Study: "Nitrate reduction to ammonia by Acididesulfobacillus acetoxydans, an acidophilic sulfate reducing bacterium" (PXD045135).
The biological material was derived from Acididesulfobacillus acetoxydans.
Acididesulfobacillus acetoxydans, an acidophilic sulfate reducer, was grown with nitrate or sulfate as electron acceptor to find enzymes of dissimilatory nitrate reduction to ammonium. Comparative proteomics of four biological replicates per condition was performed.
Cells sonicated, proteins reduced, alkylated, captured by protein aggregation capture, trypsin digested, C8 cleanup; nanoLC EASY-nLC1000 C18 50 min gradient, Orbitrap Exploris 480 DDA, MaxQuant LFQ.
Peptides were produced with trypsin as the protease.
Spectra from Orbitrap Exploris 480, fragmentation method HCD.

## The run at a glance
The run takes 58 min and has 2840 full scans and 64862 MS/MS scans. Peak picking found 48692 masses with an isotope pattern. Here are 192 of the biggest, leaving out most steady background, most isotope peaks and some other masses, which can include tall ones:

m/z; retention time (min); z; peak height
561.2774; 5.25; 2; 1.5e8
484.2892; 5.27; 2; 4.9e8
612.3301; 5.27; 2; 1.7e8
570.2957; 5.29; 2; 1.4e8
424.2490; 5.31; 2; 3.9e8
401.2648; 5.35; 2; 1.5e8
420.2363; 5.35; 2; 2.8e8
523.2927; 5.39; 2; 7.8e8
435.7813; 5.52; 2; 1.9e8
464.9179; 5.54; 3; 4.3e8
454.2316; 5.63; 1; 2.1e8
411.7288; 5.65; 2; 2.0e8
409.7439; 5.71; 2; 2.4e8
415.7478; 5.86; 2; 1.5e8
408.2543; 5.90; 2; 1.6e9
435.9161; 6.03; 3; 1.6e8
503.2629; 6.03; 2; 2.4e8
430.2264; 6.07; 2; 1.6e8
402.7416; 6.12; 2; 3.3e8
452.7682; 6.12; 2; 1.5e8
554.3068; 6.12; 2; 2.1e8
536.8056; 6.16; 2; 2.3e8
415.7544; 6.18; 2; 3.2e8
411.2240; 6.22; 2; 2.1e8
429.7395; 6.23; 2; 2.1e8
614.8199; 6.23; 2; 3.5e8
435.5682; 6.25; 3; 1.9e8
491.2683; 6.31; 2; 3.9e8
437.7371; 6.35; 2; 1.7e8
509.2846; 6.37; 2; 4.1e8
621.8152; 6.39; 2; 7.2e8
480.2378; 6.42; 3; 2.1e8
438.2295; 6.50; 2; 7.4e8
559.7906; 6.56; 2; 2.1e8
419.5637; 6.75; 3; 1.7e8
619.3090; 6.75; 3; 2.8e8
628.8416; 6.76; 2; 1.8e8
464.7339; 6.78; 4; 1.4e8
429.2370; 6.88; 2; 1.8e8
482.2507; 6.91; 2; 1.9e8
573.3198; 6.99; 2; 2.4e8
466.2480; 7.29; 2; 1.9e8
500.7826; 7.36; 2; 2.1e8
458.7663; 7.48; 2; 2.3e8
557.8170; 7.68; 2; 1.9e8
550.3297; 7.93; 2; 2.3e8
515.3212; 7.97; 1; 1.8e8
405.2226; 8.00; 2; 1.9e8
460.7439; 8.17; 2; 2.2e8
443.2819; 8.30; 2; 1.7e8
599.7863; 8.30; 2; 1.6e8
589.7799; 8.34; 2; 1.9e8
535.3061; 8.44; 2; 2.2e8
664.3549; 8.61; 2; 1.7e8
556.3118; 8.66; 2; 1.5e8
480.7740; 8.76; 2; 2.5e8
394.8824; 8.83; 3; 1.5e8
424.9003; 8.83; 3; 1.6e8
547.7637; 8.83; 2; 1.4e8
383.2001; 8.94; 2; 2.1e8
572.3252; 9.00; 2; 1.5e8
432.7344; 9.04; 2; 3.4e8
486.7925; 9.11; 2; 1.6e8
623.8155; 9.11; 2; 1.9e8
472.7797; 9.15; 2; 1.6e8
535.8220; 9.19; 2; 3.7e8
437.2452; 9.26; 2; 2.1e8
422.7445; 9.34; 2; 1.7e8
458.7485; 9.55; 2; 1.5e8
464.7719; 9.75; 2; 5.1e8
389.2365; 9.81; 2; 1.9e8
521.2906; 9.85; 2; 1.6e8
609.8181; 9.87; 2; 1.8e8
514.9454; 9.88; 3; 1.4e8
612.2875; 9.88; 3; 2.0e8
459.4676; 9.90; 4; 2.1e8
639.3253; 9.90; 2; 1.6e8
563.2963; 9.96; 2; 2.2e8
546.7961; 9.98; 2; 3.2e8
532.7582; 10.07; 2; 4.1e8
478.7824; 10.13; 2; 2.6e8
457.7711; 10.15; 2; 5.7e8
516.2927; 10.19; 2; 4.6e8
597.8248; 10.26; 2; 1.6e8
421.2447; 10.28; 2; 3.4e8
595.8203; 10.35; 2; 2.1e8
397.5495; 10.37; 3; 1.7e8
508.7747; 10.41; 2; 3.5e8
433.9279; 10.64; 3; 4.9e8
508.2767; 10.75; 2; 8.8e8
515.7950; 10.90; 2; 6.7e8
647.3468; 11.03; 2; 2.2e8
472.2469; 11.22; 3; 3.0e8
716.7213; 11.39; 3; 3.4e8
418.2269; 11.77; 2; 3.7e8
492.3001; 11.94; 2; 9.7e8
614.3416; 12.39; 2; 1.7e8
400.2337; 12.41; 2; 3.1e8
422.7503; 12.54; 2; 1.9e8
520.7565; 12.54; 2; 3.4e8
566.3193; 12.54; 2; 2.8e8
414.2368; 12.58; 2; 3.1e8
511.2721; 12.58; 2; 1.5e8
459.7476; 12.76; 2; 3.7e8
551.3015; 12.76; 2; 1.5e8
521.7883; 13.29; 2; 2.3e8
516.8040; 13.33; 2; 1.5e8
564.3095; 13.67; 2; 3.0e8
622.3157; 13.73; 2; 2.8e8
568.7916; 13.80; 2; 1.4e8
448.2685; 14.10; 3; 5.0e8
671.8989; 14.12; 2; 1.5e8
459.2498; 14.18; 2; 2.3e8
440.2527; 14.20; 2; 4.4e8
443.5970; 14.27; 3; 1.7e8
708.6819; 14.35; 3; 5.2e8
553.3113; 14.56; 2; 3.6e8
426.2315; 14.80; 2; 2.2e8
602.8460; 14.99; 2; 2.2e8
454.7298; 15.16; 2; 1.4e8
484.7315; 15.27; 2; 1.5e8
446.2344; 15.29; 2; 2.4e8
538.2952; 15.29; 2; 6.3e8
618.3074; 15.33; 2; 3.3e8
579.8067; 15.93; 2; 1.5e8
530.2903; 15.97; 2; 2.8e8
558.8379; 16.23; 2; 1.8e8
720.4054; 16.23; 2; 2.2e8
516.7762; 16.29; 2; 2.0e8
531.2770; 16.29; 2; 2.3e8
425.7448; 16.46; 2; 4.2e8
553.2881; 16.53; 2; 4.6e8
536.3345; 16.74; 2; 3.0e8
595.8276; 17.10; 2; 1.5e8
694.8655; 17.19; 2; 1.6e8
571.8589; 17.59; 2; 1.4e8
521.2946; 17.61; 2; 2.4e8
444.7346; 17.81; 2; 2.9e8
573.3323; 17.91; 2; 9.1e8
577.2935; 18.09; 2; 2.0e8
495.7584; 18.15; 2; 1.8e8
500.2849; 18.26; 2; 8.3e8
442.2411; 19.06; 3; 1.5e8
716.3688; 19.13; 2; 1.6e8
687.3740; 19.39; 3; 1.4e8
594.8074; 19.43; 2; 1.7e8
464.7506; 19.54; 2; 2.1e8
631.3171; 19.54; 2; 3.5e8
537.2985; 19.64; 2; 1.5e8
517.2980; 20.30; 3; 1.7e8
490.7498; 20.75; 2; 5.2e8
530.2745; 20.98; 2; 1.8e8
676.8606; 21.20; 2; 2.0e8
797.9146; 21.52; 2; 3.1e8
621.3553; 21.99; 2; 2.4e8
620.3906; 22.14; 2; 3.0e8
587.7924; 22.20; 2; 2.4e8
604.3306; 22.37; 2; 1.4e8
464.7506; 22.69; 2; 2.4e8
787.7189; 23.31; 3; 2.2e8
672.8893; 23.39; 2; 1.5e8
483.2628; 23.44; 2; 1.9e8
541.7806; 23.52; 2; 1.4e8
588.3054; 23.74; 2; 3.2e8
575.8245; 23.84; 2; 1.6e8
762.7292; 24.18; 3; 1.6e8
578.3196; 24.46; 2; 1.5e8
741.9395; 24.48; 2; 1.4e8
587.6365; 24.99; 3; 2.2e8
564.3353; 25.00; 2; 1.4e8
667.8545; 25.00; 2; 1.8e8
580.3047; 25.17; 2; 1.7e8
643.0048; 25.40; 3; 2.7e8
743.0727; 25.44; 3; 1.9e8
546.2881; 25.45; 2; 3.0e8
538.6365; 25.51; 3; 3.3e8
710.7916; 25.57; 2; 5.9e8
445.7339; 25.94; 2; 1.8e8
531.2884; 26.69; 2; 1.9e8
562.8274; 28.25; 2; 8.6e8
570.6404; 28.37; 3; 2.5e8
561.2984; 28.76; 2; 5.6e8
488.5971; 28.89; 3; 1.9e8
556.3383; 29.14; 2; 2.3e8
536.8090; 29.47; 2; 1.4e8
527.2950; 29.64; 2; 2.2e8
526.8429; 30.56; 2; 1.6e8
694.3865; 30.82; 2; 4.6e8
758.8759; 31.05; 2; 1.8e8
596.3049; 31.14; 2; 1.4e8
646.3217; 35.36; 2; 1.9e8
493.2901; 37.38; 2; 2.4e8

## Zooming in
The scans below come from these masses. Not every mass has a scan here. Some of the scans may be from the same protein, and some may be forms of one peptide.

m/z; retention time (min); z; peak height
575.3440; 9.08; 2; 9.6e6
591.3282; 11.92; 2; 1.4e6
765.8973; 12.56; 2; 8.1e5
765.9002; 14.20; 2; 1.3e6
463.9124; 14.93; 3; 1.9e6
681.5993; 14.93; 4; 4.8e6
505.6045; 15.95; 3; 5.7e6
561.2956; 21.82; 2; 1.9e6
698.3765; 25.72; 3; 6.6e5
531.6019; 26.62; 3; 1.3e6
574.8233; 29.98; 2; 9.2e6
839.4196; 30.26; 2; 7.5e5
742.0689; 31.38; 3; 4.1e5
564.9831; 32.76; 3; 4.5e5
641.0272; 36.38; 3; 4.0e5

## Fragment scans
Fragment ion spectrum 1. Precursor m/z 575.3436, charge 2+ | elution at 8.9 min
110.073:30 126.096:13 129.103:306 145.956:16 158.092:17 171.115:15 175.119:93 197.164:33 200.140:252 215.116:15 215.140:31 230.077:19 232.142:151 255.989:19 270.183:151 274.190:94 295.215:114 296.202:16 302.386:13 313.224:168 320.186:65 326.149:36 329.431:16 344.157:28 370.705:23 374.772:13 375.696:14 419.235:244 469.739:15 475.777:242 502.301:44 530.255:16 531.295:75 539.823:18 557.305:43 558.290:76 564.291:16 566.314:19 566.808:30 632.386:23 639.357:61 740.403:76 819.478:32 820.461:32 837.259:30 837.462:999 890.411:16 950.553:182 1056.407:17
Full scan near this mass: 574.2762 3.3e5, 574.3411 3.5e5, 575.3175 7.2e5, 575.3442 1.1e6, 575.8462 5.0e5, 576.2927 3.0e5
Candidate sequences: {"AKLPTHVEVR": "99%"}
From: mRNA interferase (DEACI_1349, A0A8S0XB30)
Annotated peaks: 837.46 (y7) | 200.14 (b2) | 419.24 (y7(2+)) | 475.78 (y8(2+)) | 950.55 (y8) | 313.22 (b3) | 295.22 (b3-H2O) | 274.19 (y2) | 175.12 (y1) | 740.40 (y6) | 320.19 (y5(2+)) | 639.36 (y5) | 502.30 (y4) | 110.07 (immonium H) | 370.71 (y6(2+)) | 539.82 (y9(2+)) | 158.09 (y1-NH3) | 296.20 (b3-NH3)

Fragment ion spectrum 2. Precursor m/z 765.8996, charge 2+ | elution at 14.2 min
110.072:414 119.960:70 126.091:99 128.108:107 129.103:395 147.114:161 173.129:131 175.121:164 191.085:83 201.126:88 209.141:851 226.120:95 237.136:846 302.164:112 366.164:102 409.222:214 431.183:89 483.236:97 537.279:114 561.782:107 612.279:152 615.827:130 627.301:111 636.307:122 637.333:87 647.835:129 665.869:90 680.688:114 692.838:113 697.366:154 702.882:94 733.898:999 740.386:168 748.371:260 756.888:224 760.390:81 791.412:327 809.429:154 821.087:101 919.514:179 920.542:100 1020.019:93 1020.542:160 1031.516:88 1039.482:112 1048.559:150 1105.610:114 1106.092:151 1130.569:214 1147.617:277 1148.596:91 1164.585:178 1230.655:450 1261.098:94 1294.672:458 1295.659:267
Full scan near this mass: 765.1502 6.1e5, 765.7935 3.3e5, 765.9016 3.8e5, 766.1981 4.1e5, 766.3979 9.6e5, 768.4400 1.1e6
Candidate sequences: {"HVM(+15.99)VEKPMAMTLK": "99%"}
From: Myo-inositol 2-dehydrogenase (DEACI_0262, A0A8S0XAA5)
Annotated peaks: 733.90 (prec-CH4SO(2+)) | 209.14 (a2) | 237.14 (b2) | 1294.67 (y11) | 110.07 (immonium H) | 129.10 (y1-H2O) | 791.41 (y7) | 1147.62 (y10) | 756.89 (prec-H2O(2+)) | 919.51 (y8) | 740.39 (b6) | 147.11 (y1) | 697.37 (y12(2+)) | 612.28 (b5) | 1048.56 (y9) | 647.84 (y11(2+)) | 636.31 (b11(2+)) | 692.84 (b12(2+)) | 627.30 (b11-H2O(2+)) | 366.16 (b3-H2O) | 483.24 (b4) | 431.18 (int. PMAM) | 1031.52 (y9-NH3)

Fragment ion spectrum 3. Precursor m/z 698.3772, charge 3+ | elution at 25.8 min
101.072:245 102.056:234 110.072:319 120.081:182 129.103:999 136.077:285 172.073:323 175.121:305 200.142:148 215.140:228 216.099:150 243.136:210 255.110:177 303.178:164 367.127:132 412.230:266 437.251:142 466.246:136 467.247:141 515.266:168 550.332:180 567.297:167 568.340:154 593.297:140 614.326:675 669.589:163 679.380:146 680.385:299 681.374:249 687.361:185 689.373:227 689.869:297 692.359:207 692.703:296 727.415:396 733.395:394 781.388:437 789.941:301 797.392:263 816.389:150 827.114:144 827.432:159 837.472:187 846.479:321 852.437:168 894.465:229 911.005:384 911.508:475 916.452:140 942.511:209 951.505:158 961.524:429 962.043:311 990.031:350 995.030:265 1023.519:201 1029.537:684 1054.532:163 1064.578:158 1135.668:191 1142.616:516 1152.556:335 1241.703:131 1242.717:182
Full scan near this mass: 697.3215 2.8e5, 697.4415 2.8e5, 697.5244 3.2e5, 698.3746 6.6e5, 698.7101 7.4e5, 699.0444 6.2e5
Candidate sequences: {"NGTELLSHVISSQITTHQK": "99%"}
From: tRNA N6-adenosine threonylcarbamoyltransferase (tsaD, A0A8S0W2J0)
Annotated peaks: 129.10 (y1-H2O) | 1029.54 (y9) | 614.33 (y5) | 1142.62 (y10) | 911.51 (y16(2+) M+1) | 961.52 (y17(2+)) | 727.42 (y6) | 733.40 (y13(2+)) | 911.01 (y16(2+)) | 990.03 (y18(2+)) | 172.07 (b2) | 846.48 (y15(2+)) | 110.07 (immonium H) | 789.94 (y14(2+)) | 689.87 (y12(2+)) | 692.70 (prec-NH3(3+)) | 412.23 (y3) | 681.37 (y12-NH3(2+)) | 101.07 (immonium Q) | 102.06 (immonium E) | 215.14 (int. IT) | 243.14 (int. EL) | 942.51 (y8) | 692.36 (prec-H2O(3+)) | 837.47 (y7-H2O) | 1242.72 (y11 M+1) | 255.11 (b3-H2O) | 515.27 (y9(2+)) | 852.44 (b8) | 567.30 (b11-H2O(2+)) | 1064.58 (b10) | 951.51 (b9) | 216.10 (int. SQ) | 437.25 (int. LSHV) | 467.25 (b9-H2O(2+)) | 1241.70 (y11)

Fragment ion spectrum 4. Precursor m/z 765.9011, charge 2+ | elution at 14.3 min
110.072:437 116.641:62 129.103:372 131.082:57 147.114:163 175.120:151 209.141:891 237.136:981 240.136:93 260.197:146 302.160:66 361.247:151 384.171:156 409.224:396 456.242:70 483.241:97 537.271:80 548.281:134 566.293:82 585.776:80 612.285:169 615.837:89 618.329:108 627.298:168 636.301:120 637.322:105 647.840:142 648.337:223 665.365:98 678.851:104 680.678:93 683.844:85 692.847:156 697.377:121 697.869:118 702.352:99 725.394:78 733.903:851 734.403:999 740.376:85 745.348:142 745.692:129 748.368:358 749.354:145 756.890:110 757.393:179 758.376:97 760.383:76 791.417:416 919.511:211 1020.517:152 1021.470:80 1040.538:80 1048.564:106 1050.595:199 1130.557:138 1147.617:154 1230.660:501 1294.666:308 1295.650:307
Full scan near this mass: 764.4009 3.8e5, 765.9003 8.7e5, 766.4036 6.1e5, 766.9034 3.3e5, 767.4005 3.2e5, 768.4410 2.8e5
Same precursor as scan 2 and at about the same time. The peaks in common include scan 2's y1, y7, y8, y9, y10, y11, y11(2+) and y12(2+).
Candidate sequences: {"HVM(+15.99)VEKPMAMTLK": "99%"}
From: Myo-inositol 2-dehydrogenase (DEACI_0262, A0A8S0XAA5)
Annotated peaks: 734.40 (prec-CH4SO(2+) M+1) | 237.14 (b2) | 209.14 (a2) | 733.90 (prec-CH4SO(2+)) | 1230.66 (y11-CH4SO) | 110.07 (immonium H) | 791.42 (y7) | 129.10 (y1-H2O) | 1294.67 (y11) | 648.34 (y11(2+) M+1) | 919.51 (y8) | 757.39 (prec-NH3(2+)) | 612.29 (b5) | 627.30 (b11-H2O(2+)) | 147.11 (y1) | 692.85 (b12(2+)) | 384.17 (b3) | 1147.62 (y10) | 361.25 (y3) | 260.20 (y2) | 647.84 (y11(2+)) | 548.28 (b5-CH4SO) | 697.38 (y12(2+)) | 636.30 (b11(2+)) | 756.89 (prec-H2O(2+)) | 1048.56 (y9) | 665.37 (y12-CH4SO(2+)) | 483.24 (b4) | 615.84 (y11-CH4SO(2+)) | 740.38 (b6) | 683.84 (b12-H2O(2+)) | 585.78 (b10(2+))

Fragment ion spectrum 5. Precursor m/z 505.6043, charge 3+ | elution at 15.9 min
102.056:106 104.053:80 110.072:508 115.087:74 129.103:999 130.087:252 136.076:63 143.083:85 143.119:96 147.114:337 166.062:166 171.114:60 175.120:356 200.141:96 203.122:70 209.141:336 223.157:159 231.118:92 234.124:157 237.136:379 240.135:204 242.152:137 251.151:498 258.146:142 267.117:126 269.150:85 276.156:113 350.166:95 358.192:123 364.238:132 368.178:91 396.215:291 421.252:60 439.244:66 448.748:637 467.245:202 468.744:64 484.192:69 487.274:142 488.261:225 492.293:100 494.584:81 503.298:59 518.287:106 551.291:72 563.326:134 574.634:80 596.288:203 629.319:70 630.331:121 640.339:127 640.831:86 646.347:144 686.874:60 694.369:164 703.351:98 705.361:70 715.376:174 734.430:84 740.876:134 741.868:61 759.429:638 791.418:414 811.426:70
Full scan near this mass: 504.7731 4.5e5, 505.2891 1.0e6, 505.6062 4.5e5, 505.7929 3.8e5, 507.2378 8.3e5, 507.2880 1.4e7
Against scan 2, the neutral mass is about 15.99 Da lighter. Recurring here: that scan's b2, y1 and y7. Moved by the same mass: that scan's b4 to 467.25, b5 to 596.29.
Candidate sequences: {"HVMVEKPMAMTLK": "99%"}
From: Myo-inositol 2-dehydrogenase (DEACI_0262, A0A8S0XAA5)
Annotated peaks: 129.10 (y1-H2O) | 110.07 (immonium H) | 791.42 (y7) | 237.14 (b2) | 147.11 (y1) | 209.14 (a2) | 396.22 (y7(2+)) | 130.09 (y1-NH3) | 488.26 (int. MVEK) | 596.29 (b5) | 467.25 (b4) | 694.37 (y6) | 234.12 (b4(2+)) | 563.33 (y5) | 102.06 (immonium E) | 492.29 (y4) | 350.17 (b3-H2O) | 368.18 (b3) | 104.05 (immonium M)
Probably mixed in: LHLQLEEK, charge 2, m/z 505.29; its peaks: 251.15 (b2) | 276.16 (y2) | 364.24 (b3) | 518.29 (y4) | 646.35 (y5) | 759.43 (y6)

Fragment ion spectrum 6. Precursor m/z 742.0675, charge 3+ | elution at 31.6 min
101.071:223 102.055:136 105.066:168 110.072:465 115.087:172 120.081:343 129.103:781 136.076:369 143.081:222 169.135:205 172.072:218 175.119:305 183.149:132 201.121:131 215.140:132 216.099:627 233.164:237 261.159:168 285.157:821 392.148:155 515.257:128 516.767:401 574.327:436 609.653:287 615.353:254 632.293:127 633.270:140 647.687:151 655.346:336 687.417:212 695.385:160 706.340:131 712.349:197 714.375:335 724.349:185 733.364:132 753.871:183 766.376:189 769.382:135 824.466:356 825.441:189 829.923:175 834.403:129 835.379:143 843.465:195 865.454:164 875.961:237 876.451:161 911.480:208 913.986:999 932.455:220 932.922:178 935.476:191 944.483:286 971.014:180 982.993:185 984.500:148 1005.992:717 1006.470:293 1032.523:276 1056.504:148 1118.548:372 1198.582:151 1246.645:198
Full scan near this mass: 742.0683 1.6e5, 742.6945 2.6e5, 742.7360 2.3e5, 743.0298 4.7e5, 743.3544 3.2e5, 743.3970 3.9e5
Candidate sequences: {"NGIIPAKYEDDALHIAAASVR": "90%"}
From: PIN domain protein (DEACI_1935, A0A8S0XBJ9)
Annotated peaks: 913.99 (y17(2+)) | 285.16 (b3) | 110.07 (immonium H) | 574.33 (y6) | 136.08 (immonium Y) | 824.47 (y8) | 175.12 (y1) | 172.07 (b2) | 687.42 (y7) | 829.92 (y15(2+)) | 865.45 (y16(2+)) | 1198.58 (b11-H2O) | 102.06 (immonium E) | 769.38 (b14(2+))

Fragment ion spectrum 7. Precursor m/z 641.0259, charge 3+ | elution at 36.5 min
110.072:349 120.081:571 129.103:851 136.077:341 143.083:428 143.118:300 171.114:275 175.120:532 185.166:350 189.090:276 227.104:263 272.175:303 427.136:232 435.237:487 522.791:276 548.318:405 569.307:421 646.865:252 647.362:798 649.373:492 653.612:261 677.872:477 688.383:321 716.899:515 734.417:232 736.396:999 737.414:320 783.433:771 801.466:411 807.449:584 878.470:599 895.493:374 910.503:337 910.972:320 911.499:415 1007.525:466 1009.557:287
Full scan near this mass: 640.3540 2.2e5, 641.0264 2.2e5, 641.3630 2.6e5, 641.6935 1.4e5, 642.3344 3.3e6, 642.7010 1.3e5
Candidate sequences: {"FKNGAIGLIEAASTIYPR": "98%"}
From: Myo-inositol 2-dehydrogenase (DEACI_0262, A0A8S0XAA5)
Annotated peaks: 736.40 (y6) | 878.47 (y8) | 807.45 (y7) | 120.08 (immonium F) | 175.12 (y1) | 649.37 (y5) | 435.24 (y3) | 1007.53 (y9) | 143.08 (int. AA) | 801.47 (b8) | 548.32 (y4) | 136.08 (immonium Y) | 688.38 (b7) | 272.18 (y2) | 143.12 (int. IG-CO) | 189.09 (int. ST) | 171.11 (int. IG)

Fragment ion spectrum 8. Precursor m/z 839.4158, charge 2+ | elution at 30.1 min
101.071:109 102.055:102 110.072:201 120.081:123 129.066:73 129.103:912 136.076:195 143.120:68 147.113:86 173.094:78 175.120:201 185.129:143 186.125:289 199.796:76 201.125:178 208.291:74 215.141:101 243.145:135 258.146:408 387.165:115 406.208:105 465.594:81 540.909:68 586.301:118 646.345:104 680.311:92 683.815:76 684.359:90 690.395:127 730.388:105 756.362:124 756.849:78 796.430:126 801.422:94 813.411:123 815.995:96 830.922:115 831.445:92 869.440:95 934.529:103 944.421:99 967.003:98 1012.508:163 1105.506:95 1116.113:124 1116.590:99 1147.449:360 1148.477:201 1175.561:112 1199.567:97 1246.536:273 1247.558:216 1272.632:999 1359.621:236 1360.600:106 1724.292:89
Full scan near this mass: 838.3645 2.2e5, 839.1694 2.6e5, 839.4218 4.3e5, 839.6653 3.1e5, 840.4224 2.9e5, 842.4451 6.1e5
Candidate sequences: {"YGGKPYTDYLTMLR": "90%"}
From: Myo-inositol 2-dehydrogenase (DEACI_0262, A0A8S0XAA5)
Annotated peaks: 1272.63 (y10) | 175.12 (y1) | 136.08 (immonium Y) | 1012.51 (y8) | 243.15 (int. GGK) | 796.43 (y6) | 830.92 (prec-NH3(2+)) | 1175.56 (y9) | 406.21 (b4)

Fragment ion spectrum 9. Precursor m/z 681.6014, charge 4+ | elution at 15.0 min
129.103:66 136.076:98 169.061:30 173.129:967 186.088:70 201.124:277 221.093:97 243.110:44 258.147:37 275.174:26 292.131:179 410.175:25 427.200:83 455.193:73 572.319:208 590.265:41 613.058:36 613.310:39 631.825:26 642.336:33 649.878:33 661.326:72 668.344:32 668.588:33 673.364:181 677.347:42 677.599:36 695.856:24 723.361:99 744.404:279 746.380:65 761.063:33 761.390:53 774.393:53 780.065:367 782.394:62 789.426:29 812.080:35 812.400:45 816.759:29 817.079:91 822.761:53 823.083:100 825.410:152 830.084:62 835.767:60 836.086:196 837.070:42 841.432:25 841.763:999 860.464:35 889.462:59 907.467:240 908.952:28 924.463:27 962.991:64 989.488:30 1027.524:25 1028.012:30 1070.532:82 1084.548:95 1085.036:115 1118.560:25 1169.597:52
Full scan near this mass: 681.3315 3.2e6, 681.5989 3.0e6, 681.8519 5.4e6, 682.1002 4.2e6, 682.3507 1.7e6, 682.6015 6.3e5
Candidate sequences: no peptide assigned
Several fragments fit a peptide of similar m/z: YGAYYATPAQTR, charge 2, m/z 681.33; its peaks: 221.09 (b2) | 292.13 (b3) | 455.19 (b4) | 572.32 (y5) | 673.36 (y6) | 744.40 (y7) | 907.47 (y8) | 1070.53 (y9)

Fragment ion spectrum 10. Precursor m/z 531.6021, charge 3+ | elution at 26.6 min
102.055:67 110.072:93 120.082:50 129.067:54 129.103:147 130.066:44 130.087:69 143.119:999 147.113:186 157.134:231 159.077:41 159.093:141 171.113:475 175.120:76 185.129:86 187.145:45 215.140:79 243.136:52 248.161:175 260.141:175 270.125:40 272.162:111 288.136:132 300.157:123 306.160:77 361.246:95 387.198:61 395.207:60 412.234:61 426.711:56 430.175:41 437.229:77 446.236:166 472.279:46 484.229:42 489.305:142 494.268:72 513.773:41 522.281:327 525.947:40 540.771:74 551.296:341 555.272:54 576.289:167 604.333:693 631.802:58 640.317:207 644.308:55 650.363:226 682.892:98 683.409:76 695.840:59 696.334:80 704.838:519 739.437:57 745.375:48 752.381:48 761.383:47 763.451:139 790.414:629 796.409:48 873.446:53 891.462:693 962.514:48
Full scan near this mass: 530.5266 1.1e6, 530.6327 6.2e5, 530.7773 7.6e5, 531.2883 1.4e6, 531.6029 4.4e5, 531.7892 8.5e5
Candidate sequences: {"ALEQALDRFNEMR": "99%"}
From: UPF0701 protein YloC (DEACI_0135, A0A8S0Y4B4)
Annotated peaks: 704.84 (y11(2+)) | 157.13 (a2) | 640.32 (y10(2+)) | 576.29 (y9(2+)) | 300.16 (int. ALD) | 185.13 (b2) | 696.33 (y11-NH3(2+)) | 306.16 (y2) | 175.12 (y1) | 540.77 (y8(2+)) | 102.06 (immonium E) | 695.84 (y11-H2O(2+)) | 631.80 (y10-NH3(2+)) | 426.71 (y6(2+)) | 120.08 (immonium F) | 752.38 (y12-H2O(2+)) | 761.38 (y12(2+)) | 484.23 (y7(2+)) | 513.77 (b9-H2O(2+))
Probably mixed in: GLTWDQLTK, charge 2, m/z 531.29; its peaks: 147.11 (y1) | 171.11 (b2) | 248.16 (y2) | 272.16 (b3) | 361.25 (y3) | 489.31 (y4) | 604.33 (y5) | 790.41 (y6) | 891.46 (y7)

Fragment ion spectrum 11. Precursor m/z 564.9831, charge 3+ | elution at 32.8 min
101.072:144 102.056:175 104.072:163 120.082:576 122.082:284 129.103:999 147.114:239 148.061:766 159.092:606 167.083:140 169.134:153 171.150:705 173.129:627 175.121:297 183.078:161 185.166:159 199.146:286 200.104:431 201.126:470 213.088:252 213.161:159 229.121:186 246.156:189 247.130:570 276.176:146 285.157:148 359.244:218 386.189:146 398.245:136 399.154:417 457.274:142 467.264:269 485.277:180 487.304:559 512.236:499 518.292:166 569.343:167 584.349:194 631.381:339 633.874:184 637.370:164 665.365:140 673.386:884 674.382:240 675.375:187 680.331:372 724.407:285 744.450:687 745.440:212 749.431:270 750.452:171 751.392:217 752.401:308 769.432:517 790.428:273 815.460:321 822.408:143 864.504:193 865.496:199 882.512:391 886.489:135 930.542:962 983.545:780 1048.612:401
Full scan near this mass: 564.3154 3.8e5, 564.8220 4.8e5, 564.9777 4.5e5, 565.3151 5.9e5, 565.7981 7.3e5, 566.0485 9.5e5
Candidate sequences: {"VVPDGELPAAAWQLAR": "90%"}
From: 1,2-epoxyphenylacetyl-CoA isomerase (DEACI_1876, A0A8S0VWT9)
Annotated peaks: 673.39 (y5) | 983.55 (y9) | 171.15 (a2) | 159.09 (immonium W) | 487.30 (y4) | 399.15 (int. PDGE) | 815.46 (y7) | 175.12 (y1) | 199.15 (b2) | 359.24 (y3) | 246.16 (y2) | 102.06 (immonium E) | 386.19 (int. AWQ) | 101.07 (immonium Q)

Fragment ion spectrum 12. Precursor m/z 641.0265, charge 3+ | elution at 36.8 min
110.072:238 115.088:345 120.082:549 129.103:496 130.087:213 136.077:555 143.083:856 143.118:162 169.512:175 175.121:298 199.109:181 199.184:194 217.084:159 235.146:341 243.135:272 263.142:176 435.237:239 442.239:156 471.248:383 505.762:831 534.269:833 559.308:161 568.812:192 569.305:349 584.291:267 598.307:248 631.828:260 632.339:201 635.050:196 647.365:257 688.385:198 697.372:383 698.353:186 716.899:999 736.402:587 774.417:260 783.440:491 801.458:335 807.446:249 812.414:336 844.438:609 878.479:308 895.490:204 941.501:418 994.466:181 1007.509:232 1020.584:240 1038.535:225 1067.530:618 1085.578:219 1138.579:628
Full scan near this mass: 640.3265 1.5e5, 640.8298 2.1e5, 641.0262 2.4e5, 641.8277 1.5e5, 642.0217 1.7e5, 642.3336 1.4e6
Same precursor as scan 7 and at about the same time. Recurring here: scan 7's b7, b8, y1, y3, y6, y7, y8 and y9.
Candidate sequences: {"FKNGAIGLIEAASTIYPR": "90%"}
From: Myo-inositol 2-dehydrogenase (DEACI_0262, A0A8S0XAA5)
Annotated peaks: 736.40 (y6) | 136.08 (immonium Y) | 120.08 (immonium F) | 783.44 (b8-H2O) | 801.46 (b8) | 878.48 (y8) | 175.12 (y1) | 807.45 (y7) | 435.24 (y3) | 1007.51 (y9) | 632.34 (y5-NH3) | 688.39 (b7)

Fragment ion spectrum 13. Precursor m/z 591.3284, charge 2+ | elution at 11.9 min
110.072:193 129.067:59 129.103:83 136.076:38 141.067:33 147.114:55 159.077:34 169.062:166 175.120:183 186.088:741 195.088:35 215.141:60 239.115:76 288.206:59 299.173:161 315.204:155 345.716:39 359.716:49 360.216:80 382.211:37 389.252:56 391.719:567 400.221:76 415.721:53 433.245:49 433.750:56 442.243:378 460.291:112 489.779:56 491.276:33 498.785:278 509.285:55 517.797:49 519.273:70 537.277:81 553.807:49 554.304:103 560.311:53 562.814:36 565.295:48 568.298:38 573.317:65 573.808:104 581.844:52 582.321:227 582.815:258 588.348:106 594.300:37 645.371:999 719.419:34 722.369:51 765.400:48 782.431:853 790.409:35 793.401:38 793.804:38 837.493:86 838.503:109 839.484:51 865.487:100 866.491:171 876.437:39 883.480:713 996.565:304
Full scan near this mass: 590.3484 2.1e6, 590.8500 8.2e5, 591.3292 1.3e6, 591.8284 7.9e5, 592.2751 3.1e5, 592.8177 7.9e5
Candidate sequences: {"GQLTHGQATIR": "99%"}
From: Myo-inositol 2-dehydrogenase (DEACI_0262, A0A8S0XAA5)
Annotated peaks: 645.37 (y6) | 782.43 (y7) | 186.09 (b2) | 883.48 (y8) | 391.72 (y7(2+)) | 442.24 (y8(2+)) | 996.57 (y9) | 498.79 (y9(2+)) | 582.82 (prec-NH3(2+)) | 582.32 (prec-H2O(2+)) | 110.07 (immonium H) | 175.12 (y1) | 169.06 (b2-NH3) | 299.17 (b3) | 460.29 (y4) | 588.35 (y5) | 554.30 (y10-NH3(2+)) | 537.28 (b5) | 239.12 (int. TH) | 400.22 (b4) | 519.27 (b5-H2O) | 215.14 (int. LT) | 288.21 (y2) | 389.25 (y3) | 489.78 (y9-H2O(2+)) | 509.29 (a5) | 553.81 (y10-H2O(2+)) | 765.40 (y7-NH3) | 876.44 (b9-H2O) | 793.40 (b8) | 382.21 (b4-H2O) | 594.30 (b6) | 562.81 (y10(2+)) | 195.09 (int. HG)

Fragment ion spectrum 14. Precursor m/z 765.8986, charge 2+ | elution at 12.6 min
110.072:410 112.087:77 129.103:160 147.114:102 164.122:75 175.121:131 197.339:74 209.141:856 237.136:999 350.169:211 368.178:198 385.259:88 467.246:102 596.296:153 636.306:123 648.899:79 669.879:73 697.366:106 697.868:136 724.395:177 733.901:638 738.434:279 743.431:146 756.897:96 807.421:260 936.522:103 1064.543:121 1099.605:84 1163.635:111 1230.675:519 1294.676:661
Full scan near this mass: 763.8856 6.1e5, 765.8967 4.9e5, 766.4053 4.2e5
Candidate sequences: {"HVMVEKPMAM(+15.99)TLK": "50%", "HVMVEKPM(+15.99)AMTLK": "50%"}
Localization is not certain.
From: Myo-inositol 2-dehydrogenase (DEACI_0262, A0A8S0XAA5)
Annotated peaks under the best match: 237.14 (b2) | 209.14 (a2) | 1294.68 (y11) | 733.90 (prec-CH4SO(2+)) | 1230.68 (y11-CH4SO) | 110.07 (immonium H) | 807.42 (y7) | 350.17 (b3-H2O) | 368.18 (b3) | 724.40 (b6) | 129.10 (y1-H2O) | 596.30 (b5) | 697.87 (y12(2+) M+1) | 636.31 (b11(2+)) | 1064.54 (y9) | 1163.64 (y10) | 697.37 (y12(2+)) | 467.25 (b4) | 147.11 (y1) | 756.90 (prec-H2O(2+))

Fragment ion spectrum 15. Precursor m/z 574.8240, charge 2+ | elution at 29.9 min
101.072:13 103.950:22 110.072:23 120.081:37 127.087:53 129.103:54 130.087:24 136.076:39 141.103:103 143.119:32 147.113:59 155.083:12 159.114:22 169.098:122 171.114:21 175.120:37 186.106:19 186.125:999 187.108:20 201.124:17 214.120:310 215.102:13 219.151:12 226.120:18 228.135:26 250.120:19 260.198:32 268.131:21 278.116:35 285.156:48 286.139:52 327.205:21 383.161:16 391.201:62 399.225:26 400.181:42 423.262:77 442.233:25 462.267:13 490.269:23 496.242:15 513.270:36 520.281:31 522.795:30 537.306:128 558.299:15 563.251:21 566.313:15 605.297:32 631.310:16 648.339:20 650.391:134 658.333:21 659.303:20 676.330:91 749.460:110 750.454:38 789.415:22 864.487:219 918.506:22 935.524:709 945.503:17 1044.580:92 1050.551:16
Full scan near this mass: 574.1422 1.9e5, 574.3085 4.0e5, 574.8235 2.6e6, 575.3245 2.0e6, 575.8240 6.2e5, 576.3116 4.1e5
Candidate sequences: {"NVADVINYIK": "99%"}
From: Fic/DOC family (DEACI_0093, A0A8S0WVB5)
Annotated peaks: 186.13 (a2) | 935.52 (y8) | 214.12 (b2) | 864.49 (y7) | 650.39 (y5) | 537.31 (y4) | 749.46 (y6) | 423.26 (y3) | 391.20 (int. INY) | 147.11 (y1) | 129.10 (y1-H2O) | 286.14 (int. VAD) | 285.16 (b3) | 400.18 (b4) | 136.08 (immonium Y) | 278.12 (int. NY) | 143.12 (int. VA-CO) | 260.20 (y2) | 520.28 (y4-NH3) | 228.14 (int. IN) | 399.23 (int. ADVI) | 442.23 (int. DVIN) | 130.09 (y1-NH3) | 490.27 (int. VINY) | 171.11 (int. VA) | 268.13 (b3-NH3) | 327.21 (int. VIN) | 187.11 (int. DV-CO) | 250.12 (int. NY-CO) | 383.16 (b4-NH3) | 566.31 (prec-NH3(2+)) | 215.10 (int. DV)

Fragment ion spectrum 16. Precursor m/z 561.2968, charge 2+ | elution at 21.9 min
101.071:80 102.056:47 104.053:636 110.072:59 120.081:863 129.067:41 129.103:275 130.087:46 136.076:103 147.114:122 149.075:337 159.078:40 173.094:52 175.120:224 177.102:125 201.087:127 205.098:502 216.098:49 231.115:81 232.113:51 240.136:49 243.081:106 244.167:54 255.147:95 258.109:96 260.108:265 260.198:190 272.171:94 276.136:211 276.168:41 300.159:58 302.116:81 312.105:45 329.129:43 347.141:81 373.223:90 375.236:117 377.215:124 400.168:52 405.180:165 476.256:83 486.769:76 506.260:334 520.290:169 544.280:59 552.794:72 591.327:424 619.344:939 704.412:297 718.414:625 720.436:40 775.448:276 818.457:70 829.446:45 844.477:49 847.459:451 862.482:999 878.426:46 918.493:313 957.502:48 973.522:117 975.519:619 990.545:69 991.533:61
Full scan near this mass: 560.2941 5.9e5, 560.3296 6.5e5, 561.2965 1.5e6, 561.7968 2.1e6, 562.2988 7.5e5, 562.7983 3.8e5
Candidate sequences: {"MQSALAFTPR": "99%"}
From: Uncharacterized protein (DEACI_1644, A0A8S0WXI7)
Annotated peaks: 862.48 (y8) | 120.08 (immonium F) | 104.05 (immonium M) | 591.33 (y5) | 704.41 (y6) | 775.45 (y7) | 260.11 (b2) | 175.12 (y1) | 520.29 (y4) | 973.52 (y9-NH3) | 243.08 (b2-NH3) | 255.15 (y2-NH3) | 272.17 (y2) | 373.22 (y3) | 347.14 (b3) | 101.07 (immonium Q) | 486.77 (y9-H2O(2+)) | 990.55 (y9) | 400.17 (b4-H2O) | 232.11 (a2) | 216.10 (int. QS) | 844.48 (y8-H2O) | 329.13 (b3-H2O) | 159.08 (int. SA)
Probably mixed in: FGAEVLETTR, charge 2, m/z 561.80; its peaks: 205.10 (b2) | 276.14 (b3) | 276.17 (y2) | 377.22 (y3) | 405.18 (b4) | 506.26 (y4) | 619.34 (y5) | 718.41 (y6) | 847.46 (y7) | 918.49 (y8) | 975.52 (y9)

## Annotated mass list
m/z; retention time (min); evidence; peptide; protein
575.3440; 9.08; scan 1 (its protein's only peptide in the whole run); AKLPTHVEVR; mRNA interferase (A0A8S0XB30) (rests on one peptide)
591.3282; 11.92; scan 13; GQLTHGQATIR; Myo-inositol 2-dehydrogenase (A0A8S0XAA5)
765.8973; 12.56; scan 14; HVMVEKPMAM(+15.99)TLK (site uncertain); Myo-inositol 2-dehydrogenase (A0A8S0XAA5)
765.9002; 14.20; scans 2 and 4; HVM(+15.99)VEKPMAMTLK; Myo-inositol 2-dehydrogenase (A0A8S0XAA5)
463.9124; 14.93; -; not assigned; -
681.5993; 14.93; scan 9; not assigned; -
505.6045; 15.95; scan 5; HVMVEKPMAMTLK; Myo-inositol 2-dehydrogenase (A0A8S0XAA5)
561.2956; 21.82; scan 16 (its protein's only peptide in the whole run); MQSALAFTPR; Uncharacterized protein (A0A8S0WXI7) (rests on one peptide)
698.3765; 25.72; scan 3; NGTELLSHVISSQITTHQK; tsaD
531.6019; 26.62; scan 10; ALEQALDRFNEMR; UPF0701 protein YloC (A0A8S0Y4B4)
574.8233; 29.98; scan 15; NVADVINYIK; Fic/DOC family (A0A8S0WVB5)
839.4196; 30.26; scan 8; YGGKPYTDYLTMLR; Myo-inositol 2-dehydrogenase (A0A8S0XAA5)
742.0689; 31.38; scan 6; NGIIPAKYEDDALHIAAASVR; PIN domain protein (A0A8S0XBJ9)
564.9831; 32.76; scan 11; VVPDGELPAAAWQLAR; 1,2-epoxyphenylacetyl-CoA isomerase (A0A8S0VWT9)
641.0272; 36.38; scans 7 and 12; FKNGAIGLIEAASTIYPR; Myo-inositol 2-dehydrogenase (A0A8S0XAA5)

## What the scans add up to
- Scans 2, 4, 5, 7, 8, 12, 13 and 14: 4 peptides of Myo-inositol 2-dehydrogenase (DEACI_0262, A0A8S0XAA5). These scans cover residues 54-67, 96-108, 149-159 and 227-244 of its 354 residues.